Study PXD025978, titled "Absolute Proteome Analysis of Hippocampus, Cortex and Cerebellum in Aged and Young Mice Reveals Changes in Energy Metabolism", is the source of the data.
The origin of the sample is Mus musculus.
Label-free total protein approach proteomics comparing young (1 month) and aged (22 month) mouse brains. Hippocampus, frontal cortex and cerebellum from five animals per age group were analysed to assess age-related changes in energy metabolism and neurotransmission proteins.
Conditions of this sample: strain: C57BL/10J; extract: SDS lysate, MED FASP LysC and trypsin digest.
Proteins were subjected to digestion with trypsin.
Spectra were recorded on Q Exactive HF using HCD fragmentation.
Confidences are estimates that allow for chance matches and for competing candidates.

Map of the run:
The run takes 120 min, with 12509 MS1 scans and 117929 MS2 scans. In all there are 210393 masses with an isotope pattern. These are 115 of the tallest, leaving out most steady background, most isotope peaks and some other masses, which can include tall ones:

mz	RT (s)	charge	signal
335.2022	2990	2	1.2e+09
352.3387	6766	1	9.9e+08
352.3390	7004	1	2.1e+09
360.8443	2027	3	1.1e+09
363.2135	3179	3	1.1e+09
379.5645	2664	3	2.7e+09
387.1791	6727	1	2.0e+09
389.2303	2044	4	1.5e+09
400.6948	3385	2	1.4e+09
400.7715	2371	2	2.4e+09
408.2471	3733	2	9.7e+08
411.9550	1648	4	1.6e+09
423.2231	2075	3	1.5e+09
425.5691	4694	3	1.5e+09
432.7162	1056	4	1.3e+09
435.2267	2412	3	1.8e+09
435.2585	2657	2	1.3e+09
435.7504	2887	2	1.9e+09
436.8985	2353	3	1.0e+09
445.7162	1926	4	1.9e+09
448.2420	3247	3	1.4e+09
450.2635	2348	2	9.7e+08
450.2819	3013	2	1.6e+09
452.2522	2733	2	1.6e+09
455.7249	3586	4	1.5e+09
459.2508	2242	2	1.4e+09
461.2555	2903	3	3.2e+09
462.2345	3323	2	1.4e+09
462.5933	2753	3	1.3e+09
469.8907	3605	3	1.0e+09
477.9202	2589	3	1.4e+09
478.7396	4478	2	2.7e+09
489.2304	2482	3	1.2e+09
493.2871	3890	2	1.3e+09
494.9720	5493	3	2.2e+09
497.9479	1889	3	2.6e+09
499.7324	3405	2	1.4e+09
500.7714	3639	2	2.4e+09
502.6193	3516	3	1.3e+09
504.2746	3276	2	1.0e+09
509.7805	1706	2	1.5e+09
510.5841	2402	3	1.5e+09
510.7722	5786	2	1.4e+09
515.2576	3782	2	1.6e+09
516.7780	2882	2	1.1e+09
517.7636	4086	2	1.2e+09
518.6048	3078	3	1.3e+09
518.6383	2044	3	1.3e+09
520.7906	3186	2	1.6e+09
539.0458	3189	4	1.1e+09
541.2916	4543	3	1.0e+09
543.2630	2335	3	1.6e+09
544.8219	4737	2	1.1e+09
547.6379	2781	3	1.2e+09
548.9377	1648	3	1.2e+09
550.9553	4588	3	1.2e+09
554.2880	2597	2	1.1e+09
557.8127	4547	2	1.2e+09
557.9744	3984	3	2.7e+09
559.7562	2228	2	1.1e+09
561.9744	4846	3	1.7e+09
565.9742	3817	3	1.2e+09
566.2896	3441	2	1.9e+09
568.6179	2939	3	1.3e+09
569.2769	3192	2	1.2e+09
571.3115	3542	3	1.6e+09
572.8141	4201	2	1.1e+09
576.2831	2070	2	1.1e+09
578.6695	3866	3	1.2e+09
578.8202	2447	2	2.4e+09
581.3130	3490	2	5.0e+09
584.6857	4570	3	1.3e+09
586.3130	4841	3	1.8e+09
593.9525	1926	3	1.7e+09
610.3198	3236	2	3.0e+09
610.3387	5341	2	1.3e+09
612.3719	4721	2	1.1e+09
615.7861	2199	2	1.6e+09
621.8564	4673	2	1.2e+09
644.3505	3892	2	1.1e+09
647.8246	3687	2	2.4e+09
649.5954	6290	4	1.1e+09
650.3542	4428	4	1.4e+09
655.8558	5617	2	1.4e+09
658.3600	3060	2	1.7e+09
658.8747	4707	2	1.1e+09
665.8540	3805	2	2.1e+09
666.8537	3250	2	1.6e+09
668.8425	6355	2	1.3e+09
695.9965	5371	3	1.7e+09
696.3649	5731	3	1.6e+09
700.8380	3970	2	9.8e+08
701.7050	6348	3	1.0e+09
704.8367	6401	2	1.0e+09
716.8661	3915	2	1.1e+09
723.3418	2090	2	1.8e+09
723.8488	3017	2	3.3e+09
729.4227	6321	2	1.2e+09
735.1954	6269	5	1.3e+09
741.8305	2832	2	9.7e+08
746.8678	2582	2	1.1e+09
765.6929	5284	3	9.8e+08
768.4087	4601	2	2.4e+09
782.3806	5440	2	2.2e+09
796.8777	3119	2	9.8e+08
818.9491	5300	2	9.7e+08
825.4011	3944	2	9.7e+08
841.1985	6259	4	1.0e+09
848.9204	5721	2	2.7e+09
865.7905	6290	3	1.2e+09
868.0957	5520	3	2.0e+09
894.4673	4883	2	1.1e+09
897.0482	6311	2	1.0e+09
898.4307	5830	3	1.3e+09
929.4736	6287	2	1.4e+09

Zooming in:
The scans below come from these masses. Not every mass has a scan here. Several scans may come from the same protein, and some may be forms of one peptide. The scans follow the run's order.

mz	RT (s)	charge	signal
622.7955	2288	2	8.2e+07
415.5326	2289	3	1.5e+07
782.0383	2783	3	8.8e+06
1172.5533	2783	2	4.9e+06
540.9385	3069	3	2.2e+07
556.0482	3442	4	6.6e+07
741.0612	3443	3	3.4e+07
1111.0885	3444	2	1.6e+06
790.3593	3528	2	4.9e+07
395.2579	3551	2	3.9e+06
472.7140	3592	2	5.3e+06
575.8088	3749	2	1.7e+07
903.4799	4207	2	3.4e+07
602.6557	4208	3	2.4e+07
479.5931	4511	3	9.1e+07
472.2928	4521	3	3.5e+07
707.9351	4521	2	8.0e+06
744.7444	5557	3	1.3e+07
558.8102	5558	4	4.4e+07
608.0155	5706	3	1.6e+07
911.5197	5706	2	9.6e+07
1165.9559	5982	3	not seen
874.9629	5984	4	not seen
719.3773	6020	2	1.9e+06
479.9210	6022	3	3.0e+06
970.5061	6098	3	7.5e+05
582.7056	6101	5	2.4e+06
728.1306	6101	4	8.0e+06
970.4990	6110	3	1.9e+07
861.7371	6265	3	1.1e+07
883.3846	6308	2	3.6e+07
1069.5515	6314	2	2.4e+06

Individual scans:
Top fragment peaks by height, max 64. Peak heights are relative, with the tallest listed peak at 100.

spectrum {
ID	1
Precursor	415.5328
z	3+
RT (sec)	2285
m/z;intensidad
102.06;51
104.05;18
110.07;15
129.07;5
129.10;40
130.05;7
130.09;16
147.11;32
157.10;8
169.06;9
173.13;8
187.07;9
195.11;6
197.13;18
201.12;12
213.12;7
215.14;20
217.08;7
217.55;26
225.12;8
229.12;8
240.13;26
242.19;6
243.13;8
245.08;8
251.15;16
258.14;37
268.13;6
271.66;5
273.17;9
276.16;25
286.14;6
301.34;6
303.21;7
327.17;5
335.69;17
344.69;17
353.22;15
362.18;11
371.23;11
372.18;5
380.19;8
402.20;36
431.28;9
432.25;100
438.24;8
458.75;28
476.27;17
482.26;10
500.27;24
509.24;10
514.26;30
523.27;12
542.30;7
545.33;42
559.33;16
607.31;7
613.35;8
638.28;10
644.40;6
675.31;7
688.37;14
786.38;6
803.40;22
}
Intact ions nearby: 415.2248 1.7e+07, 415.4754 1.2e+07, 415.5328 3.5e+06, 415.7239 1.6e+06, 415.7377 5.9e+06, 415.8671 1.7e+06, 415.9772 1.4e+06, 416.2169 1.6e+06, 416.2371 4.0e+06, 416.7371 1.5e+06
Proposed sequence: HLEEEMSLEK
Estimated probability: 99%
Not ruled out: n/a
Labelled peaks: immonium E at 102.06, immonium M at 104.05, immonium H at 110.07, y(1)-H2O at 129.10, y(1)-NH3 at 130.09, y(1) at 147.11, b(2) at 251.15, y(2)-H2O at 258.14, y(2) at 276.16, b(3)-H2O at 362.18, y(3)-H2O at 371.23, int LEE at 372.18, b(3) at 380.19, y(4) at 476.27, b(4) at 509.24, y(5) at 607.31, b(5) at 638.28
Probable second peptide in the scan: EGVLGVEK (2+), giving b(2) at 187.07, b(3) at 286.14, y(4) at 432.25, y(5) at 545.33, y(6) at 644.40

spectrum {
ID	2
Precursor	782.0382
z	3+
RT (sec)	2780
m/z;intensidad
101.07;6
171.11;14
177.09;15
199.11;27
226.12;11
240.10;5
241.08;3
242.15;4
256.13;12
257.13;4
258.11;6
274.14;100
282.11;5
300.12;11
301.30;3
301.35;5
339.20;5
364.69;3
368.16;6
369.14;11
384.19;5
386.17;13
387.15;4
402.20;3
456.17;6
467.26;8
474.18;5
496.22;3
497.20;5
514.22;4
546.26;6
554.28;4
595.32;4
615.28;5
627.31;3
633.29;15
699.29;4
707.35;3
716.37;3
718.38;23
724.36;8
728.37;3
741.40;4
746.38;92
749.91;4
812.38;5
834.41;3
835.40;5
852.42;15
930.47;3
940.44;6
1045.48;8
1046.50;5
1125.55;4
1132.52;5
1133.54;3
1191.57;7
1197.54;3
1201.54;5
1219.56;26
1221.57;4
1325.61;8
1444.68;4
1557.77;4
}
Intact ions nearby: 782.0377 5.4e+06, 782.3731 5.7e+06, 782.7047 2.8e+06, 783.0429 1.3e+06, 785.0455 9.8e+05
Proposed sequence: SRSSQSLPSDSSPQLQQEQPTG
Estimated probability: 99%
Not ruled out: n/a
Labelled peaks: immonium Q at 101.07, int PT-CO at 171.11, y(2) at 177.09, int PT at 199.11, int PQ at 226.12, int QE-H2O at 240.10, int QL at 242.15, y(3)-H2O at 256.13, int QE at 258.11, y(3) at 274.14, int PSD-H2O at 282.11, int PSD at 300.12, int PQL at 339.20, b(7)-H2O++ at 364.69, int QQE-H2O at 368.16, y(4)-H2O at 384.19, int QQE at 386.17, y(4) at 402.20, int PQLQ at 467.26, int PSDSS at 474.18, int QQEQ at 514.22, b(5) at 546.26, int PQLQQ at 595.32, b(6)-H2O at 615.28, b(6) at 633.29, a(7) at 718.38, int PQLQQE at 724.36, b(7)-H2O at 728.37, b(7) at 746.38, b(16)-H2O++ at 834.41, b(9) at 930.47, b(10) at 1045.48, y(10) at 1125.55, b(11) at 1132.52, a(12) at 1191.57, b(12)-H2O at 1201.54, b(12) at 1219.56, b(14) at 1444.68, b(15) at 1557.77

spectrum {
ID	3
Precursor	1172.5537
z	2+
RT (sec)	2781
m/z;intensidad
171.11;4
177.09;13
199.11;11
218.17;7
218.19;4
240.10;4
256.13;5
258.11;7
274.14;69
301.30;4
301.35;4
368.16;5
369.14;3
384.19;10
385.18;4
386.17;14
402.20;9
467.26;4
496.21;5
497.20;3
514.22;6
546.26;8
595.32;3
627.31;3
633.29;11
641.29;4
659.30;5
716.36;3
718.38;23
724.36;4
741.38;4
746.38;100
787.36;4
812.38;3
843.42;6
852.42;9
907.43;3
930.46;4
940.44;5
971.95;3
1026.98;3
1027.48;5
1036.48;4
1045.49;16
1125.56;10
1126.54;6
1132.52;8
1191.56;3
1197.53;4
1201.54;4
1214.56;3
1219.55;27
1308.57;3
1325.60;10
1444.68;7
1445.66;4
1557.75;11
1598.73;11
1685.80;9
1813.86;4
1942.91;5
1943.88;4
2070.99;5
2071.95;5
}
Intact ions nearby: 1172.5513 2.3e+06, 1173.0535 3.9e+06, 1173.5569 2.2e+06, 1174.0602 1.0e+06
The same neutral mass as scan 2, at another charge and at about the same time. Shared peaks include that scan's b(10), b(11), b(12), b(15), y(2), y(3), y(4) and y(10).
Proposed sequence: SRSSQSLPSDSSPQLQQEQPTG
Estimated probability: 99%
Not ruled out: n/a
Labelled peaks: int PT-CO at 171.11, y(2) at 177.09, int PT at 199.11, int QE-H2O at 240.10, y(3)-H2O at 256.13, int QE at 258.11, y(3) at 274.14, int QQE-H2O at 368.16, y(4)-H2O at 384.19, int QQE at 386.17, y(4) at 402.20, int PQLQ at 467.26, int QQEQ at 514.22, b(5) at 546.26, int PQLQQ at 595.32, b(6) at 633.29, y(6)-H2O at 641.29, y(6) at 659.30, a(7) at 718.38, int PQLQQE at 724.36, b(7) at 746.38, y(7) at 787.36, b(17)++ at 907.43, b(9) at 930.46, b(18)++ at 971.95, b(19)-H2O++ at 1026.98, b(10)-H2O at 1027.48, b(10) at 1045.49, y(10) at 1125.56, b(11) at 1132.52, a(12) at 1191.56, b(12)-H2O at 1201.54, b(12) at 1219.55, b(15) at 1557.75, y(15) at 1598.73, b(16) at 1685.80, b(17) at 1813.86, b(18) at 1942.91, b(19) at 2070.99

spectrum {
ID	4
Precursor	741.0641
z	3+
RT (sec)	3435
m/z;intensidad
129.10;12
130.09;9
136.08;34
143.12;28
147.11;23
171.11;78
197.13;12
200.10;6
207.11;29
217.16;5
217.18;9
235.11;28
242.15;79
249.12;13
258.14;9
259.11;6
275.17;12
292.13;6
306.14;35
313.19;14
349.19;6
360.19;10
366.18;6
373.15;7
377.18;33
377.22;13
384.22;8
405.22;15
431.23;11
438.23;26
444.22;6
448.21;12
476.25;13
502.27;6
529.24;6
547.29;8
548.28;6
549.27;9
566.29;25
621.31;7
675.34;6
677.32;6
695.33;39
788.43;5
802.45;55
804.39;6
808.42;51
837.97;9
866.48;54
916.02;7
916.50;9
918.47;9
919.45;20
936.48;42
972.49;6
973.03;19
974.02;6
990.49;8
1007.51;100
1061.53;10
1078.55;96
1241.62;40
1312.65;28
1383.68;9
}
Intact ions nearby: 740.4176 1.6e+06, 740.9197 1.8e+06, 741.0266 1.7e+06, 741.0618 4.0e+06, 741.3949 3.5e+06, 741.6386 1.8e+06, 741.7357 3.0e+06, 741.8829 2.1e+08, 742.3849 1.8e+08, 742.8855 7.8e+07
Proposed sequence: EFGGVGAPPSPGVARREIEAPK
Estimated probability: 90%
Not ruled out: n/a
Labelled peaks: y(1)-H2O at 129.10, y(1)-NH3 at 130.09, y(1) at 147.11, a(2) at 249.12, b(2)-H2O at 259.11, a(3) at 306.14, b(4)-H2O at 373.15, b(6)-H2O at 529.24, y(15)++ at 802.45, y(16)++ at 837.97, y(17)++ at 866.48, y(18)++ at 916.02, y(20)++ at 973.03
Probable second peptide in the scan: VAAYAAQLEQYQK (2+), giving b(2) at 171.11, b(3) at 242.15, y(2) at 275.17, b(4) at 405.22, y(3) at 438.23, b(5) at 476.25, b(6) at 547.29, y(4) at 566.29, b(7) at 675.34, y(5) at 695.33, b(8) at 788.43, y(6) at 808.42, y(7) at 936.48, y(8) at 1007.51, y(9) at 1078.55, y(10) at 1241.62, y(11) at 1312.65, y(12) at 1383.68

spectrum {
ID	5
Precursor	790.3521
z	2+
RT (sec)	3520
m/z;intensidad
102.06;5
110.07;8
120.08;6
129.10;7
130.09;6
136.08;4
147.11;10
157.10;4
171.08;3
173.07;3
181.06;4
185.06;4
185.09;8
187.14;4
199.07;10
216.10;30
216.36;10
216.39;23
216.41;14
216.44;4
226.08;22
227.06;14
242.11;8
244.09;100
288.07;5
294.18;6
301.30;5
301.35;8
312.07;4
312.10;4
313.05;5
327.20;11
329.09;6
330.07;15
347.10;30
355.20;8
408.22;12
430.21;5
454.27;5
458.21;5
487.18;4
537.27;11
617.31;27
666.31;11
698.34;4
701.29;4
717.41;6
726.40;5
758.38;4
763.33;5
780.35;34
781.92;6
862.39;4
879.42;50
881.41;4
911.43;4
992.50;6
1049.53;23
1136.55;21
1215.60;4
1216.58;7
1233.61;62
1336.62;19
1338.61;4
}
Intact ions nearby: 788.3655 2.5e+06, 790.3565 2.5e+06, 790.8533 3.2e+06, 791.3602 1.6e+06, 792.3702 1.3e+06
Proposed sequence: NECPSGIVNEENFK
Estimated probability: 90%
Not ruled out: n/a
Labelled peaks: immonium E at 102.06, immonium F at 120.08, y(1)-H2O at 129.10, y(1)-NH3 at 130.09, y(1) at 147.11, int PS-CO at 157.10, int PS at 185.09, a(2) at 216.10, b(2)-H2O at 226.08, b(2)-NH3 at 227.06, int PSG at 242.11, b(2) at 244.09, y(2) at 294.18, int IVN at 327.20, b(3)-H2O at 329.09, b(3)-NH3 at 330.07, b(3) at 347.10, int PSGI at 355.20, y(3) at 408.22, int PSGIV at 454.27, int NEEN at 487.18, y(4) at 537.27, y(11)++ at 617.31, y(5) at 666.31, b(7) at 701.29, y(6)-NH3 at 763.33, y(6) at 780.35, y(7)-NH3 at 862.39, y(7) at 879.42, y(8) at 992.50, y(9) at 1049.53, y(10) at 1136.55, y(11)-H2O at 1215.60, y(11)-NH3 at 1216.58, y(11) at 1233.61, y(12) at 1336.62

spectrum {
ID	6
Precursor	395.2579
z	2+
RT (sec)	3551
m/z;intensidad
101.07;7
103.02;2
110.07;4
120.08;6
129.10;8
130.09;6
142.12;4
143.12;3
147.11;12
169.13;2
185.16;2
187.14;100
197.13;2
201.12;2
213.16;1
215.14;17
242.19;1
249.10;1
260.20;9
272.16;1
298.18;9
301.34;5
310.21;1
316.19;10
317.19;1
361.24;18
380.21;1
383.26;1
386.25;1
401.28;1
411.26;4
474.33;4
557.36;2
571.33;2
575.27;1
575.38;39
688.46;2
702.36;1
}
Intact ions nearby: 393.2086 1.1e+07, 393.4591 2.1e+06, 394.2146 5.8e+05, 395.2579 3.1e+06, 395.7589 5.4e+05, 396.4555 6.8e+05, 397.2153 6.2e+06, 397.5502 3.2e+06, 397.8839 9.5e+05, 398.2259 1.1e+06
Proposed sequence: TITITLK
Estimated probability: 99%
Not ruled out: n/a
Labelled peaks: y(1)-H2O at 129.10, y(1)-NH3 at 130.09, y(1) at 147.11, a(2) at 187.14, b(2)-H2O at 197.13, b(2) at 215.14, y(2)-H2O at 242.19, y(2) at 260.20, b(3)-H2O at 298.18, b(3) at 316.19, y(3) at 361.24, parent-H2O++ at 386.25, b(4)-H2O at 411.26, y(4) at 474.33, y(5)-H2O at 557.36, y(5) at 575.38, y(6) at 688.46

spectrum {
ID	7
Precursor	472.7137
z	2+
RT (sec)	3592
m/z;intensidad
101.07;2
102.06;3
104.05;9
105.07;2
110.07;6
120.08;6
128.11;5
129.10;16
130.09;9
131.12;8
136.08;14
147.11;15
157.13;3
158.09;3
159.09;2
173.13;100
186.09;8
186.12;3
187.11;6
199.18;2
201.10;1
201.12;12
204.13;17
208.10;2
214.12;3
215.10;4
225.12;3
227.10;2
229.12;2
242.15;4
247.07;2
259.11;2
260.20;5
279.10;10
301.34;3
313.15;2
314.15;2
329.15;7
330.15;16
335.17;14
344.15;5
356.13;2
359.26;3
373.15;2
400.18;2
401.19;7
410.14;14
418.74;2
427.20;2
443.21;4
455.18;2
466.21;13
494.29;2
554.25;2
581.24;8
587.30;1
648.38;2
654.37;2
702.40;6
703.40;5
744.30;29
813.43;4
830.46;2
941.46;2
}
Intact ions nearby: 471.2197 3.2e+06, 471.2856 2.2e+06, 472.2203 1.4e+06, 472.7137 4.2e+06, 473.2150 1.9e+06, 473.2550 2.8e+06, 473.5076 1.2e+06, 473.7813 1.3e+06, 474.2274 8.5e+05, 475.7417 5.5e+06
Proposed sequence: SIYDMMGK
Estimated probability: 99%
Not ruled out: n/a
Labelled peaks: immonium M at 104.05, y(1)-H2O at 129.10, y(1)-NH3 at 130.09, immonium Y at 136.08, y(1) at 147.11, a(2) at 173.13, y(2)-H2O at 186.12, y(2)-NH3 at 187.11, b(2) at 201.12, y(2) at 204.13, int DM at 247.07, int YD at 279.10, y(3) at 335.17, int YDM at 410.14, y(4) at 466.21, y(5) at 581.24, y(6) at 744.30

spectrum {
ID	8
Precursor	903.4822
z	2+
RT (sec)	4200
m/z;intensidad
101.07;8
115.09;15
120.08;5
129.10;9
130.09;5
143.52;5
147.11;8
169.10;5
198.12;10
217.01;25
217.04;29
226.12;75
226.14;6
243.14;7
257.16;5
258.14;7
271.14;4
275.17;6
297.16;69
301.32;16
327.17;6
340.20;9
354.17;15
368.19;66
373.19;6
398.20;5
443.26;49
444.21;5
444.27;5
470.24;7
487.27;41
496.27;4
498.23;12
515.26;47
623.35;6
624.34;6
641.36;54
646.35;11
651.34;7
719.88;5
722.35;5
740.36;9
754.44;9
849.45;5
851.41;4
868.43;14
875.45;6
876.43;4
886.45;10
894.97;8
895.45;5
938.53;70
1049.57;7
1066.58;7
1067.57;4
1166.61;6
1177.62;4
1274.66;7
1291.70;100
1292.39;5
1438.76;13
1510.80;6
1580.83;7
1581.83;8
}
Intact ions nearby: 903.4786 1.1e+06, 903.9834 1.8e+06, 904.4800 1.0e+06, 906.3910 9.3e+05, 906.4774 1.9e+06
Proposed sequence: PQAAFPQQPSLPTPAQK
Estimated probability: 99%
Not ruled out: n/a
Labelled peaks: immonium Q at 101.07, immonium F at 120.08, y(1)-H2O at 129.10, y(1)-NH3 at 130.09, y(1) at 147.11, int PA at 169.10, a(2) at 198.12, b(2) at 226.12, y(2)-H2O at 257.16, y(2)-NH3 at 258.14, int QAA at 271.14, y(2) at 275.17, b(3) at 297.16, a(4) at 340.20, int PQQ at 354.17, b(4) at 368.19, int FPQ at 373.19, int TPAQ at 398.20, y(4) at 443.26, a(5) at 487.27, b(5)-NH3 at 498.23, b(5) at 515.26, y(6)-H2O at 623.35, y(6)-NH3 at 624.34, y(6) at 641.36, y(12)++ at 646.35, int PQQPSL at 651.34, y(13)++ at 719.88, b(7) at 740.36, y(7) at 754.44, b(8)-NH3 at 851.41, b(8) at 868.43, parent-NH3++ at 894.97, y(9) at 938.53, y(10)-NH3 at 1049.57, y(10) at 1066.58, y(11)-NH3 at 1177.62, y(12)-NH3 at 1274.66, y(12) at 1291.70, y(13) at 1438.76, y(15) at 1580.83, y(15) isotope at 1581.83

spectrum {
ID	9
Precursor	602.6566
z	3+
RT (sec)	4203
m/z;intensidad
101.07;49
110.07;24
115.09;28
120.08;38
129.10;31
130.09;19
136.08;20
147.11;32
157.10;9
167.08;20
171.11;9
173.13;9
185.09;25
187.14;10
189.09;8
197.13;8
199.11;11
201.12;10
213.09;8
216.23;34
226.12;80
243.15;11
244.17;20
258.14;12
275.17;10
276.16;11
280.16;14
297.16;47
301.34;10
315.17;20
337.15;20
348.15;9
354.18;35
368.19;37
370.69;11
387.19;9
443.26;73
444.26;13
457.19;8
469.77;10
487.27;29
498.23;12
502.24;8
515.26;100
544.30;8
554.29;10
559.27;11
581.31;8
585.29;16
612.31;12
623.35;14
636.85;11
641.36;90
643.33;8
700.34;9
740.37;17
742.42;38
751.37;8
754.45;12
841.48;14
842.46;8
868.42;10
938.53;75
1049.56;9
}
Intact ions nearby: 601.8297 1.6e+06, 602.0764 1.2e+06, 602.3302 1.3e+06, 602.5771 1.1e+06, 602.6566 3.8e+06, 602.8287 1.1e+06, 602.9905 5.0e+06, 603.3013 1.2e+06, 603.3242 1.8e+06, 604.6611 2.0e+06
Same neutral mass as scan 8, at another charge and at about the same time. Shared peaks include scan 8's b(7), b(8), y(1), y(2), y(4), y(6), y(7) and y(9).
Proposed sequence: PQAAFPQQPSLPTPAQK
Estimated probability: 99%
Not ruled out: n/a
Labelled peaks: immonium Q at 101.07, immonium F at 120.08, y(1)-H2O at 129.10, y(1)-NH3 at 130.09, y(1) at 147.11, int PS-CO at 157.10, int PS-H2O at 167.08, int PT-CO at 171.11, int SL-CO at 173.13, int PS at 185.09, int PT at 199.11, int SL at 201.12, b(2) at 226.12, y(2)-NH3 at 258.14, y(2) at 275.17, b(3) at 297.16, int PQQ at 354.18, b(4) at 368.19, y(4) at 443.26, y(9)++ at 469.77, a(5) at 487.27, b(5)-NH3 at 498.23, b(5) at 515.26, b(6) at 612.31, y(6)-H2O at 623.35, y(6) at 641.36, b(7) at 740.37, y(7) at 754.45, y(8) at 841.48, b(8) at 868.42, y(9) at 938.53, y(10)-NH3 at 1049.56

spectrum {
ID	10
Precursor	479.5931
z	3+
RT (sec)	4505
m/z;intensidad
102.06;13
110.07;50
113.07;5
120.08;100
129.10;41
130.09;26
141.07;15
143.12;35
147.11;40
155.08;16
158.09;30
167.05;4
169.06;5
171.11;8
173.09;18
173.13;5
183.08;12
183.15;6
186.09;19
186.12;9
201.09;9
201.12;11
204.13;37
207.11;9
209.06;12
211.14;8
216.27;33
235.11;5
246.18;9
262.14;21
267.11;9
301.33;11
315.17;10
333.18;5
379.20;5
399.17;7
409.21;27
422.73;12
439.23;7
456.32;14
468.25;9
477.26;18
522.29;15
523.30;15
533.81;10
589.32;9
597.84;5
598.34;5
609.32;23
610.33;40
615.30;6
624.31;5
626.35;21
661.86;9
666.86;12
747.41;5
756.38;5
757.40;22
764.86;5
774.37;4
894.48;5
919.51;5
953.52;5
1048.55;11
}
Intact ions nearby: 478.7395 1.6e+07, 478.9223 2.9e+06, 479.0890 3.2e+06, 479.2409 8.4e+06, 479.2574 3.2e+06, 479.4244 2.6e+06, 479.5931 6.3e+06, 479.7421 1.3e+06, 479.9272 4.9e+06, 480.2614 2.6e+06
Proposed sequence: NAGQIFRGFLEGK
Estimated probability: 99%
Not ruled out: n/a
Labelled peaks: immonium E at 102.06, immonium F at 120.08, y(1)-H2O at 129.10, y(1)-NH3 at 130.09, y(1) at 147.11, a(2) at 158.09, b(2)-NH3 at 169.06, b(2) at 186.09, y(2)-H2O at 186.12, y(2) at 204.13, y(3)-H2O at 315.17, y(3) at 333.18, y(8)++ at 477.26, y(9)++ at 533.81, y(10)-NH3++ at 589.32, y(10)++ at 597.84, y(10)++ isotope at 598.34, y(11)++ at 626.35, y(12)++ at 661.86, y(8) at 953.52

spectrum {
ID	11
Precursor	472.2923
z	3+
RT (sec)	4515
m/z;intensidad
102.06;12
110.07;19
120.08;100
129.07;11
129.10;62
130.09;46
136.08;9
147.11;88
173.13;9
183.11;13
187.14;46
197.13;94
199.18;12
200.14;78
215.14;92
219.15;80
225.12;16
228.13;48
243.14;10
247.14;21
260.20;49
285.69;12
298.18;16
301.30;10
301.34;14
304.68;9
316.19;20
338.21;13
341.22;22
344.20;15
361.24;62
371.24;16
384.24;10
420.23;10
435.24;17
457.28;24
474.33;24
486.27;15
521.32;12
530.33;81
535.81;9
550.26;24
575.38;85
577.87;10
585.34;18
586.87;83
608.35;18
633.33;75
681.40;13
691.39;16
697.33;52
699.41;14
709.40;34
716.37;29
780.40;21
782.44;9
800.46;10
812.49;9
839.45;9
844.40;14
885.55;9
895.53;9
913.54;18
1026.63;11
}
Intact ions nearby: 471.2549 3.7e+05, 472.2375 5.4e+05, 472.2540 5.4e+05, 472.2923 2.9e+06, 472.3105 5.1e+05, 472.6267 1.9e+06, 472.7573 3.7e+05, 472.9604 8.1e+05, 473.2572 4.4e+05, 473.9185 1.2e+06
Relative to scan 6, this peptide measures about 625.35 Da heavier. Shared peaks include that scan's y(1), y(2), y(3), y(4) and y(5).
Proposed sequence: ELLNRTITITLK
Estimated probability: 99%
Not ruled out: n/a
Labelled peaks: a(1) at 102.06, y(1)-H2O at 129.10, y(1)-NH3 at 130.09, y(1) at 147.11, a(2) at 215.14, b(2)-H2O at 225.12, b(2) at 243.14, y(2) at 260.20, int TIT-H2O at 298.18, b(5)-H2O++ at 304.68, int TIT at 316.19, b(3)-H2O at 338.21, int LLN at 341.22, y(3) at 361.24, int LNR at 384.24, y(4) at 474.33, y(9)-H2O++ at 521.32, y(9)++ at 530.33, y(5) at 575.38, y(10)-H2O++ at 577.87, y(10)++ at 586.87, b(5)-H2O at 608.35, b(6)-H2O at 709.40

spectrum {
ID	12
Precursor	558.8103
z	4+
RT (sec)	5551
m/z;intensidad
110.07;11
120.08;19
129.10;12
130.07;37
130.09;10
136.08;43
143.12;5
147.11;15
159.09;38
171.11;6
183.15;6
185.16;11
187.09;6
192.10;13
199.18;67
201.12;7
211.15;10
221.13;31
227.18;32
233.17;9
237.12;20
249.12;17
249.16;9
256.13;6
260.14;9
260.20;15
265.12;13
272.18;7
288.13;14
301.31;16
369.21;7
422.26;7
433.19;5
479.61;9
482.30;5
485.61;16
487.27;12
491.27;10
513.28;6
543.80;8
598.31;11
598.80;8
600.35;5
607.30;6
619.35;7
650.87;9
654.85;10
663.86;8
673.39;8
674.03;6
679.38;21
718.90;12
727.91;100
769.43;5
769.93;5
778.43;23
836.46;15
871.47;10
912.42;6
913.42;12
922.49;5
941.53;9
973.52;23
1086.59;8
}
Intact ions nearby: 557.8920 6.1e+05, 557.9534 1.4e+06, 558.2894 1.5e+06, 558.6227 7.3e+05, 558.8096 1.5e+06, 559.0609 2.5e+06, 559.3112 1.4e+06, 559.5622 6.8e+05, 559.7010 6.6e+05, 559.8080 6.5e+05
Proposed sequence: ILYTWTPGTLLHYGRAELK
Estimated probability: 99%
Not ruled out: n/a
Labelled peaks: immonium H at 110.07, y(1)-H2O at 129.10, y(1)-NH3 at 130.09, immonium Y at 136.08, y(1) at 147.11, immonium W at 159.09, a(2) at 199.18, b(2) at 227.18, int YT-CO at 237.12, int TPG at 256.13, y(2) at 260.20, int YT at 265.12, int TW at 288.13, int PGTL at 369.21, int PGTLL at 482.30, y(13)+++ at 485.61, y(8)++ at 487.27, y(9)++ at 543.80, y(10)++ at 600.35, int PGTLLH at 619.35, y(11)++ at 650.87, y(6) at 673.39, y(12)++ at 679.38, y(13)-H2O++ at 718.90, y(13)++ at 727.91, y(14)-H2O++ at 769.43, y(14)-NH3++ at 769.93, y(14)++ at 778.43, y(7) at 836.46, y(15)++ at 871.47, b(16)++ at 922.49, y(8) at 973.52, y(9) at 1086.59

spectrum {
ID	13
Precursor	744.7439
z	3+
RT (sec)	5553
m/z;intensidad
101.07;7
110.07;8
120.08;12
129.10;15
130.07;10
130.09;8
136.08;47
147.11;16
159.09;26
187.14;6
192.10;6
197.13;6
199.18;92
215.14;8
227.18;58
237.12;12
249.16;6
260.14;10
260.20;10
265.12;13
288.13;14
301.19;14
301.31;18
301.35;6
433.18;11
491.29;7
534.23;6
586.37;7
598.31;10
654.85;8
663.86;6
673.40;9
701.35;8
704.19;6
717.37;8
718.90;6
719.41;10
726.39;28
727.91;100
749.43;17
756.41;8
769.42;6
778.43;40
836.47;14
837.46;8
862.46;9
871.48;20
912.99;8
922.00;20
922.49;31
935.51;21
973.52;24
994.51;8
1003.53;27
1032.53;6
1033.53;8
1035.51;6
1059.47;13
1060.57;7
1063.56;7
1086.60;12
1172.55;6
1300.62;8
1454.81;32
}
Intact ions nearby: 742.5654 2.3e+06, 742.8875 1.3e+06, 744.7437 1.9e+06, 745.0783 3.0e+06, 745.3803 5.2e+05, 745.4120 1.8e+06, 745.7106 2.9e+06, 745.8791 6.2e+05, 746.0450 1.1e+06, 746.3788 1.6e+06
Same neutral mass as scan 12, in a different charge state and at about the same time. Shared peaks include scan 12's y(2), y(6), y(7), y(8), y(9), y(13)++, y(14)++ and y(15)++.
Proposed sequence: ILYTWTPGTLLHYGRAELK
Estimated probability: 99%
Not ruled out: n/a
Labelled peaks: immonium H at 110.07, y(1)-H2O at 129.10, y(1)-NH3 at 130.09, immonium Y at 136.08, y(1) at 147.11, immonium W at 159.09, int TL-CO at 187.14, int TL-H2O at 197.13, a(2) at 199.18, int TL at 215.14, b(2) at 227.18, int YT-CO at 237.12, int TW-CO at 260.14, y(2) at 260.20, int YT at 265.12, int TW at 288.13, b(4) at 491.29, y(6) at 673.40, y(13)-H2O++ at 718.90, y(13)-H2O++ isotope at 719.41, y(13)++ at 727.91, y(14)-H2O++ at 769.42, y(14)++ at 778.43, y(7) at 836.47, y(15)-H2O++ at 862.46, y(15)++ at 871.48, y(16)-H2O++ at 912.99, y(16)++ at 922.00, b(16)++ at 922.49, y(8) at 973.52, y(17)-H2O++ at 994.51, y(17)++ at 1003.53, b(9) at 1033.53, y(9) at 1086.60, y(13) at 1454.81

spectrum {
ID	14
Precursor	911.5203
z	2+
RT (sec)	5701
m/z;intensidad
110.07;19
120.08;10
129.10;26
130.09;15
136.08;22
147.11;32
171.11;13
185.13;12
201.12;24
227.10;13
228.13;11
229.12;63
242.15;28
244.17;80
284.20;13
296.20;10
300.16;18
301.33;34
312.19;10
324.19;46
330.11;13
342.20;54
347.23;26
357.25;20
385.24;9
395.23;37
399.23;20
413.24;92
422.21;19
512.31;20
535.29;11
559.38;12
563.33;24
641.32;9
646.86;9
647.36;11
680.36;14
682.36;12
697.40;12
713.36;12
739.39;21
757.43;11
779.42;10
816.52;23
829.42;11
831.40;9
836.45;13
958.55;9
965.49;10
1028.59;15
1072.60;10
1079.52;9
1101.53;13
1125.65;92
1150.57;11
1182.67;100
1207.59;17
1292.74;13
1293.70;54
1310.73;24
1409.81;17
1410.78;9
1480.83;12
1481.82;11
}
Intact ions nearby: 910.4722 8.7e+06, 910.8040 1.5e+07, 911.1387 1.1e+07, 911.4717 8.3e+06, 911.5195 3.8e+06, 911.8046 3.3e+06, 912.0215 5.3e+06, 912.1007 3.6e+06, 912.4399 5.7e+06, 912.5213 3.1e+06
Proposed sequence: EVIAVQGPPDGTVLVSIK
Estimated probability: 99%
Not ruled out: n/a
Labelled peaks: y(1)-H2O at 129.10, y(1)-NH3 at 130.09, y(1) at 147.11, int AV at 171.11, int IA at 185.13, a(2) at 201.12, int VQ at 228.13, b(2) at 229.12, int VIA at 284.20, b(3)-H2O at 324.19, b(3) at 342.20, y(3) at 347.23, a(4) at 385.24, b(4)-H2O at 395.23, b(4) at 413.24, b(5) at 512.31, y(5) at 559.38, y(11)++ at 563.33, y(13)-H2O++ at 646.86, y(13)-NH3++ at 647.36, b(7)-NH3 at 680.36, y(8) at 816.52, y(10) at 1028.59, y(11) at 1125.65, y(12) at 1182.67, y(13)-NH3 at 1293.70, y(13) at 1310.73, y(14) at 1409.81, y(15) at 1480.83
Probable second peptide in the scan: HTGPGILSMANAGPNTNGSQFFICTAK (3+), giving y(4) at 422.21, y(5) at 535.29, y(6) at 682.36, b(10) at 965.49, b(12) at 1150.57, b(13) at 1207.59

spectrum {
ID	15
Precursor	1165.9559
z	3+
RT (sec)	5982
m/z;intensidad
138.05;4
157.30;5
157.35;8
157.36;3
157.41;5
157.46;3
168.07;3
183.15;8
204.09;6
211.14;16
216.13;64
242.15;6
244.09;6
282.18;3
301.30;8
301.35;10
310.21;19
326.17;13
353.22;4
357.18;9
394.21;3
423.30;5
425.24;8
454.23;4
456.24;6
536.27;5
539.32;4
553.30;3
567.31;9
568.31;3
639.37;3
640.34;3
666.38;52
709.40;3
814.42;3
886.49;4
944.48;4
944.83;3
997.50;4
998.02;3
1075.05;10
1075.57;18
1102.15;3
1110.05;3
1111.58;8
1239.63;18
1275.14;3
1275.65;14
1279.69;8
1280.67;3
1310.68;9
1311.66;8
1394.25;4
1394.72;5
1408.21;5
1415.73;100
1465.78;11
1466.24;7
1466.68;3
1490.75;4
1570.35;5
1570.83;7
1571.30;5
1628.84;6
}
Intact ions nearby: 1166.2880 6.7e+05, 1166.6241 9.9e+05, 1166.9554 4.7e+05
Proposed sequence: LQDPLVPIAAPTMPPSGPQPNLETPPQPPPRSR
Estimated probability: 90%
Not ruled out: n/a
Labelled peaks: b(2) at 242.15, int PIA at 282.18, int PLV at 310.21, int DPL at 326.17, int PIAA at 353.22, b(3) at 357.18, int LVPI at 423.30, int DPLV at 425.24, b(4) at 454.23, b(5) at 567.31, b(6) at 666.38, y(6) at 709.40, y(20)++ at 1075.05, y(23)++ at 1239.63, y(24)++ at 1275.14, y(25)++ at 1310.68, y(27)++ at 1415.73, y(30)++ at 1570.35

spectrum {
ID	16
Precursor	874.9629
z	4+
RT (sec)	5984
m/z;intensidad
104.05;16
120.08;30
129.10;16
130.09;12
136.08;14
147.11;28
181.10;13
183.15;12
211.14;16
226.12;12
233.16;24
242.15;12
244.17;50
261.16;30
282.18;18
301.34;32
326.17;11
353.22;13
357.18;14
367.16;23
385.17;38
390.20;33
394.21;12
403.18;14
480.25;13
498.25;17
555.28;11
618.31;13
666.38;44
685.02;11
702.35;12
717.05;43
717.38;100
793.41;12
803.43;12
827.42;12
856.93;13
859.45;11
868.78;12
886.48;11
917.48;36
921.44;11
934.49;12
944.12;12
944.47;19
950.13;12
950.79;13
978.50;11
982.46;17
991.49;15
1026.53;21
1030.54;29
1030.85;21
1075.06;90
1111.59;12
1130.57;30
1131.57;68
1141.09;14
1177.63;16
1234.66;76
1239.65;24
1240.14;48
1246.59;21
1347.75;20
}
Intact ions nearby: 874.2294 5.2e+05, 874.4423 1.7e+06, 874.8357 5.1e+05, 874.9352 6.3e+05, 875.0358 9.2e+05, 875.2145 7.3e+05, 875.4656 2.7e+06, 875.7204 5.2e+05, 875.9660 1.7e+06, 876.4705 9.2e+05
Proposed sequence: LQDPLVPIAAPTMPPSGPQPNLETPPQPPPRSR selected as M+1
Estimated probability: 65%
Not ruled out: n/a
Labelled peaks: immonium M at 104.05, b(2) at 242.15, int PIA at 282.18, int DPL at 326.17, int PIAA at 353.22, b(3) at 357.18, int PNLET at 555.28, b(6) at 666.38, y(20)+++ at 717.05, y(20)+++ isotope at 717.38, y(14)++ at 793.41, y(8)-NH3 at 917.48, y(17)++ at 934.49, y(19)++ at 1026.53, y(20)++ at 1075.06, y(21)-H2O++ at 1131.57, y(23)++ at 1239.65, b(13) at 1347.75

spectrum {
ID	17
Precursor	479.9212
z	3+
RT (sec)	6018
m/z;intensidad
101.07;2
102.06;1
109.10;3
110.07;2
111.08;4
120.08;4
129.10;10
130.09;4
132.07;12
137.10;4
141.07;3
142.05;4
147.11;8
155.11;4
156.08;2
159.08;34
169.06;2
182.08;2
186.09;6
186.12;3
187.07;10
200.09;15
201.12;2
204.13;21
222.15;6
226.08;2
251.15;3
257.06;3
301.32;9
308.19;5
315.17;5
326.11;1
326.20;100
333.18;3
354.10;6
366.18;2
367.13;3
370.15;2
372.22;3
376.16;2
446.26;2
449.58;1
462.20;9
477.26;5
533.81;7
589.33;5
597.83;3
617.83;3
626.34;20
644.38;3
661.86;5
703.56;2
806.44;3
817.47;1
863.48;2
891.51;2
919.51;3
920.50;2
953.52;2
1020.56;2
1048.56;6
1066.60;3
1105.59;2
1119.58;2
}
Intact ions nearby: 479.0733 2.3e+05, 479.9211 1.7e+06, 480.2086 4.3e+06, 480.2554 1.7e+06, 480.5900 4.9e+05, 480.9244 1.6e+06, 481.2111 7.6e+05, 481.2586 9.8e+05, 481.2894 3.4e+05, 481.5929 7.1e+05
Relative to scan 10, this peptide measures about 0.98 Da heavier. The peaks in common include scan 10's y(2), y(3), y(8), y(8)++, y(9)++, y(10)++, y(11)++ and y(12)++. Shifted by that mass: scan 10's b(2) to 187.07.
Proposed sequence: N(+0.98)AGQIFRGFLEGK
Estimated probability: 98%
Not ruled out: n/a
Labelled peaks: immonium Q at 101.07, immonium E at 102.06, immonium F at 120.08, y(1)-H2O at 129.10, y(1)-NH3 at 130.09, y(1) at 147.11, a(2) at 159.08, b(2)-H2O at 169.06, y(2)-H2O at 186.12, b(2) at 187.07, y(2) at 204.13, b(3)-H2O at 226.08, y(3)-H2O at 315.17, y(3) at 333.18, y(4) at 446.26, y(8)++ at 477.26, y(9)++ at 533.81, y(10)-NH3++ at 589.33, y(10)++ at 597.83, y(11)-NH3++ at 617.83, y(11)++ at 626.34, y(12)++ at 661.86, y(8) at 953.52, y(9) at 1066.60, b(10) at 1105.59

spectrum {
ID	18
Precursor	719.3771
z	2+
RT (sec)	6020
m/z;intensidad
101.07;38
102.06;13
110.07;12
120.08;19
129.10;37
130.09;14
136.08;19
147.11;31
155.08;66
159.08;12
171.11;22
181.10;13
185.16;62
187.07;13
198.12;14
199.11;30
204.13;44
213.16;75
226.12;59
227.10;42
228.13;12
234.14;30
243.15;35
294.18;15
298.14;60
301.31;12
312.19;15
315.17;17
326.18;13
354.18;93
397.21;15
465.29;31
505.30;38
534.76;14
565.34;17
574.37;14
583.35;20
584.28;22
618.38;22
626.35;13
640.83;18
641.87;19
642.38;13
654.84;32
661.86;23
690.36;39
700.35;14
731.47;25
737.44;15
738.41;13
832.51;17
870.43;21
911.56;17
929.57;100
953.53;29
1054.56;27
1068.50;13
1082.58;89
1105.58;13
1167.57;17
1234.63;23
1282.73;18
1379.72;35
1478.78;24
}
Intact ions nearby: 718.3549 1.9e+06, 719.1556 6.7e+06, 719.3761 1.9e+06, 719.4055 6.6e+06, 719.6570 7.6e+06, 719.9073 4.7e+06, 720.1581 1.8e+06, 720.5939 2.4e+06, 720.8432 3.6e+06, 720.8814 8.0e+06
The same neutral mass as scan 17, in a different charge state and at about the same time. Recurring here: that scan's b(2), b(10), y(1), y(2), y(8), y(11)++ and y(12)++.
Proposed sequence: N(+0.98)AGQIFRGFLEGK
Estimated probability: 80%
Not ruled out: n/a
Labelled peaks: immonium Q at 101.07, immonium E at 102.06, immonium F at 120.08, y(1)-H2O at 129.10, y(1)-NH3 at 130.09, y(1) at 147.11, a(2) at 159.08, b(2) at 187.07, y(2) at 204.13, y(3)-H2O at 315.17, y(11)++ at 626.35, y(12)++ at 661.86, y(8) at 953.53, b(10) at 1105.58, b(11) at 1234.63

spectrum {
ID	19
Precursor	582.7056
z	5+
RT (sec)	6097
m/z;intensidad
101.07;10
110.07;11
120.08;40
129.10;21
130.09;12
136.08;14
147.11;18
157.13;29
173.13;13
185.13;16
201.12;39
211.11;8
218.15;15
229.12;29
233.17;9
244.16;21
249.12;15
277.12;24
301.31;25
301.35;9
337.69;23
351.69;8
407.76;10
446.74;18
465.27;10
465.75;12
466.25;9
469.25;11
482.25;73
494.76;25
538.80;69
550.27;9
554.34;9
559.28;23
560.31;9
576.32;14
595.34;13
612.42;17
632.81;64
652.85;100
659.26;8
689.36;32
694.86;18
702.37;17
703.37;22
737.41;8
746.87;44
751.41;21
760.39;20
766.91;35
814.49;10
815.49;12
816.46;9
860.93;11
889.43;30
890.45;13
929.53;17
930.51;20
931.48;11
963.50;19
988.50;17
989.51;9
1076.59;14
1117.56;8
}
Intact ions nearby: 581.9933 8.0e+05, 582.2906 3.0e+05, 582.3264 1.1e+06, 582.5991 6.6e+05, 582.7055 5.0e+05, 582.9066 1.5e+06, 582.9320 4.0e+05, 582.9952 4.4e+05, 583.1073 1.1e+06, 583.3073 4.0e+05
Proposed sequence: TSDHRPVVALIDIDIFEVEAEERQK
Estimated probability: 99%
Not ruled out: n/a
Labelled peaks: immonium Q at 101.07, immonium H at 110.07, immonium F at 120.08, y(1)-H2O at 129.10, y(1)-NH3 at 130.09, y(1) at 147.11, int AL-CO at 157.13, int AL at 185.13, int ID-CO at 201.12, int ID at 229.12, int FE-CO at 249.12, int FE at 277.12, b(8)++ at 446.74, b(9)++ at 482.25, y(8)++ at 494.76, b(10)++ at 538.80, y(9)-H2O++ at 550.27, y(9)++ at 559.28, y(4) at 560.31, b(11)++ at 595.34, y(10)++ at 632.81, b(12)++ at 652.85, y(5) at 689.36, y(12)++ at 746.87, y(6) at 760.39, b(14)++ at 766.91, y(14)++ at 860.93, y(7) at 889.43, b(9) at 963.50, y(8) at 988.50, b(10) at 1076.59, y(9) at 1117.56

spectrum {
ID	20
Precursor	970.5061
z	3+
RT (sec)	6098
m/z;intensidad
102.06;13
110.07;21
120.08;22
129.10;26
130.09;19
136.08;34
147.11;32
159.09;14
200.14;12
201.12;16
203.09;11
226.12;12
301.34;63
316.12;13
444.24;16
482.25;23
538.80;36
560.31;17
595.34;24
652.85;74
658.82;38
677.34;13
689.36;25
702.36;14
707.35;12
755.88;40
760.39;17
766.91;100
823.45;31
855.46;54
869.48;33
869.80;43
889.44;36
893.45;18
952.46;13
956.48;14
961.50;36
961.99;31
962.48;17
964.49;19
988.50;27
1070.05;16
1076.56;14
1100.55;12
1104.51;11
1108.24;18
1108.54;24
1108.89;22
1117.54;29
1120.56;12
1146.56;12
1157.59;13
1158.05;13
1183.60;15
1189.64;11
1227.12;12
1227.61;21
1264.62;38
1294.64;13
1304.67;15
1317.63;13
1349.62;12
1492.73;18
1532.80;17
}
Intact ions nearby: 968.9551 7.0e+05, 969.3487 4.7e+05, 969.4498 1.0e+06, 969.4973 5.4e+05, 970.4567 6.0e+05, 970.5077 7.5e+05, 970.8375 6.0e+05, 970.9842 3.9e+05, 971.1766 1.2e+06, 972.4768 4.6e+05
Same neutral mass as scan 19, at another charge and at about the same time. The peaks in common include that scan's b(14)++, y(1), y(4), y(5), y(6), y(7), y(8) and y(9).
Proposed sequence: TSDHRPVVALIDIDIFEVEAEERQK
Estimated probability: 99%
Not ruled out: n/a
Labelled peaks: immonium E at 102.06, immonium H at 110.07, immonium F at 120.08, y(1)-H2O at 129.10, y(1)-NH3 at 130.09, y(1) at 147.11, b(9)++ at 482.25, b(10)++ at 538.80, y(4) at 560.31, b(11)++ at 595.34, b(12)++ at 652.85, y(5) at 689.36, y(6) at 760.39, b(14)++ at 766.91, b(15)++ at 823.45, y(7) at 889.44, b(17)++ at 961.50, parent-H2O+++ at 964.49, y(8) at 988.50, y(9) at 1117.54, y(10) at 1264.62, y(12) at 1492.73, b(14) at 1532.80

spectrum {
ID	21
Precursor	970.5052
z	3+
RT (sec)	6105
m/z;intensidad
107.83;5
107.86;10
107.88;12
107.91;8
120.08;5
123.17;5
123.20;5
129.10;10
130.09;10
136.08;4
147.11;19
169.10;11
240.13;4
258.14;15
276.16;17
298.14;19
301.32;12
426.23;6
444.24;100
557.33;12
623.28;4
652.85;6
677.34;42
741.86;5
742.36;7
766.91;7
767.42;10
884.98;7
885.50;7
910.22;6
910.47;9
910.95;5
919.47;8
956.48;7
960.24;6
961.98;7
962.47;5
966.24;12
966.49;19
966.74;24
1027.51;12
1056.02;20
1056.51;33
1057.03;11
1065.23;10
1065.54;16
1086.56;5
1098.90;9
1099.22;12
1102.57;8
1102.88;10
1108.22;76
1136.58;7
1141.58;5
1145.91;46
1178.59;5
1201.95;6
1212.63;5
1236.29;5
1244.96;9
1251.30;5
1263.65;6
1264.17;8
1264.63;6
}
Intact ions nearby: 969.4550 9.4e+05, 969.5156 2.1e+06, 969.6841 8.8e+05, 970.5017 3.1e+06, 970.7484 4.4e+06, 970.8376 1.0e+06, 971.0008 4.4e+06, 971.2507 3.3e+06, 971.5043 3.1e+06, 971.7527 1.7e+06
The same neutral mass as scan 19, at another charge and at about the same time. Shared peaks include that scan's b(12)++, b(14)++ and y(1).
Proposed sequence: TSDHRPVVALIDIDIFEVEAEERQK
Estimated probability: 60%
Not ruled out: n/a
Labelled peaks: immonium F at 120.08, y(1)-H2O at 129.10, y(1)-NH3 at 130.09, y(1) at 147.11, y(2)-NH3 at 258.14, b(12)++ at 652.85, b(14)++ at 766.91, b(14)++ isotope at 767.42, b(20)-NH3++ at 1102.57, y(10) at 1264.63

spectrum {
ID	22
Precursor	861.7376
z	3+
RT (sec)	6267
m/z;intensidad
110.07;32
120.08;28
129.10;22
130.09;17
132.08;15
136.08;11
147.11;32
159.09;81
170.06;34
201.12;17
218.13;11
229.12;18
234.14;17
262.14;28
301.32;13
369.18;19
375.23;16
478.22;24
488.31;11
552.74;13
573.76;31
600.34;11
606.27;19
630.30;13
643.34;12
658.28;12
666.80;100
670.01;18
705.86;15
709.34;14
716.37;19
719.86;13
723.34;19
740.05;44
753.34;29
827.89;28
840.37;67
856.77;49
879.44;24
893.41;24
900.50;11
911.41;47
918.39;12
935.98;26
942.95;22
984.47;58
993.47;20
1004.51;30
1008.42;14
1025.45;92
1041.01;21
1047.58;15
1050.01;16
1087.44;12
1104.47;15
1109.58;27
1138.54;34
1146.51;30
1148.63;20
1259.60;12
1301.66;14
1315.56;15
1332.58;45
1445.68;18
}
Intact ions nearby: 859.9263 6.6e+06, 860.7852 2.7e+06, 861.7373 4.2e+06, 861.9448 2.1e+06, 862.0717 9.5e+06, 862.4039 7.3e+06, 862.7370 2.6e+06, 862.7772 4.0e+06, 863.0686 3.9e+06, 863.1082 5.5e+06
Proposed sequence: WPFDRSAEDLDLLNASFQDESK
Estimated probability: 99%
Not ruled out: n/a
Labelled peaks: immonium F at 120.08, y(1)-H2O at 129.10, y(1)-NH3 at 130.09, y(1) at 147.11, immonium W at 159.09, int DL-CO at 201.12, int DL at 229.12, y(2) at 234.14, y(4) at 478.22, b(9)++ at 552.74, y(5) at 606.27, b(11)-NH3++ at 658.28, b(11)++ at 666.80, b(12)++ at 723.34, y(6) at 753.34, b(14)-H2O++ at 827.89, y(7) at 840.37, y(8) at 911.41, y(9)-NH3 at 1008.42, y(9) at 1025.45, b(9) at 1104.47, y(10) at 1138.54, b(11)-NH3 at 1315.56, b(11) at 1332.58, b(12) at 1445.68

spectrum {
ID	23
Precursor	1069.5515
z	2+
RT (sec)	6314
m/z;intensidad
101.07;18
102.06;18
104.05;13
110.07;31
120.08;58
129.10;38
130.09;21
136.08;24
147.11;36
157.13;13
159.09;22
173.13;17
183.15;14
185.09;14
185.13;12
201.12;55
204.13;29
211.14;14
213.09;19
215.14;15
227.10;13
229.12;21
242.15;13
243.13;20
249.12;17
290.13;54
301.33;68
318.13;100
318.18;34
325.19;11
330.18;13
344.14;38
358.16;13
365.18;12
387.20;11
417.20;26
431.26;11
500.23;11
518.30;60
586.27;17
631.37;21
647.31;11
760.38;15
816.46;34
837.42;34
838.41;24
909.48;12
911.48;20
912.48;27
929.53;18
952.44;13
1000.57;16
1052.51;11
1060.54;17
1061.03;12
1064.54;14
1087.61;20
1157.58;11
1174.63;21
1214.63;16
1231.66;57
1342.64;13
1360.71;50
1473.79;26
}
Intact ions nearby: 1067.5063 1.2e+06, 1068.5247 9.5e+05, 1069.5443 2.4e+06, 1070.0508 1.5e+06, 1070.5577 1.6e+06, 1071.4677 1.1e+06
Proposed sequence: MWVTFLEGSSALNALSLNGK
Estimated probability: 99%
Not ruled out: n/a
Labelled peaks: immonium E at 102.06, immonium M at 104.05, immonium F at 120.08, y(1)-H2O at 129.10, y(1)-NH3 at 130.09, y(1) at 147.11, int AL-CO at 157.13, immonium W at 159.09, int VT-CO at 173.13, int AL at 185.13, int VT at 201.12, y(2) at 204.13, int LE-CO at 215.14, int LE at 243.13, int TF at 249.12, a(2) at 290.13, b(2) at 318.13, y(3) at 318.18, int WVT at 387.20, b(3) at 417.20, y(4) at 431.26, b(4)-H2O at 500.23, y(5) at 518.30, y(6) at 631.37, b(5)-H2O at 647.31, b(6)-H2O at 760.38, y(8) at 816.46, y(9) at 929.53, y(10) at 1000.57, parent-H2O++ at 1060.54, parent-NH3++ at 1061.03, y(11) at 1087.61, y(12) at 1174.63, y(13)-NH3 at 1214.63, y(13) at 1231.66, y(14) at 1360.71, y(15) at 1473.79

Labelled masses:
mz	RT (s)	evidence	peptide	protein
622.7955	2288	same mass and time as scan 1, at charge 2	HLEEEMSLEK	Synj1
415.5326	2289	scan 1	HLEEEMSLEK	Synj1
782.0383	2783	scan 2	SRSSQSLPSDSSPQLQQEQPTG	Synj1
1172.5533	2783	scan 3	SRSSQSLPSDSSPQLQQEQPTG	Synj1
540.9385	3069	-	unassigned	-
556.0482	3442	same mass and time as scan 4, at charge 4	EFGGVGAPPSPGVARREIEAPK	Synj1
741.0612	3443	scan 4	EFGGVGAPPSPGVARREIEAPK	Synj1
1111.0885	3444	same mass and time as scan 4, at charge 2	EFGGVGAPPSPGVARREIEAPK	Synj1
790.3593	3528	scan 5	NECPSGIVNEENFK	Kcnip2
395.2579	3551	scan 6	TITITLK	Synj1
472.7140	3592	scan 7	SIYDMMGK	Kcnip2
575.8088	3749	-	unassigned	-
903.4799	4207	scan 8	PQAAFPQQPSLPTPAQK	Synj1
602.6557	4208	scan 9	PQAAFPQQPSLPTPAQK	Synj1
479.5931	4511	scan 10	NAGQIFRGFLEGK	Synj1
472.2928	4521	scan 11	ELLNRTITITLK	Synj1
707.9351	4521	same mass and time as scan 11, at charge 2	ELLNRTITITLK	Synj1
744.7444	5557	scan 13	ILYTWTPGTLLHYGRAELK	Synj1
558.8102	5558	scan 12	ILYTWTPGTLLHYGRAELK	Synj1
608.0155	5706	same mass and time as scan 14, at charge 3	EVIAVQGPPDGTVLVSIK	Synj1
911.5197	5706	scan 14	EVIAVQGPPDGTVLVSIK	Synj1
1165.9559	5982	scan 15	LQDPLVPIAAPTMPPSGPQPNLETPPQPPPRSR	Synj1
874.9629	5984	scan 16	LQDPLVPIAAPTMPPSGPQPNLETPPQPPPRSR selected as M+1 (uncertain)	Synj1, if the peptide is right
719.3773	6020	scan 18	N(+0.98)AGQIFRGFLEGK (uncertain)	Synj1, if the peptide is right
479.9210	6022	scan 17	N(+0.98)AGQIFRGFLEGK	Synj1
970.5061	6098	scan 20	TSDHRPVVALIDIDIFEVEAEERQK	Synj1
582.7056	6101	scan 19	TSDHRPVVALIDIDIFEVEAEERQK	Synj1
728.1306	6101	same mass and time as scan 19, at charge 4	TSDHRPVVALIDIDIFEVEAEERQK	Synj1
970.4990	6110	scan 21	TSDHRPVVALIDIDIFEVEAEERQK (uncertain)	Synj1, if the peptide is right
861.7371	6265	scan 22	WPFDRSAEDLDLLNASFQDESK	Synj1
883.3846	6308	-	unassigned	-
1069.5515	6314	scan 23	MWVTFLEGSSALNALSLNGK	Synj1

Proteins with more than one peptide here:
- Scans 1, 2, 3, 4, 6, 8, 9, 10, 11, 12, 13, 14, 15, 17, 19, 20, 22 and 23: 13 peptides of Synaptojanin-1 (Synj1, Q8CHC4). These scans cover residues 765-777, 815-880, 884-901, 938-969, 976-985, 1138-1159 and 1240-1309 of its 1574 residues. Scans 16, 18 and 21 may belong here too.
- Scans 5 and 7: 2 peptides of A-type potassium channel modulatory protein KCNIP2 (Kcnip2, Q9JJ69). These scans cover residues 116-129 and 207-214 of its 270 residues.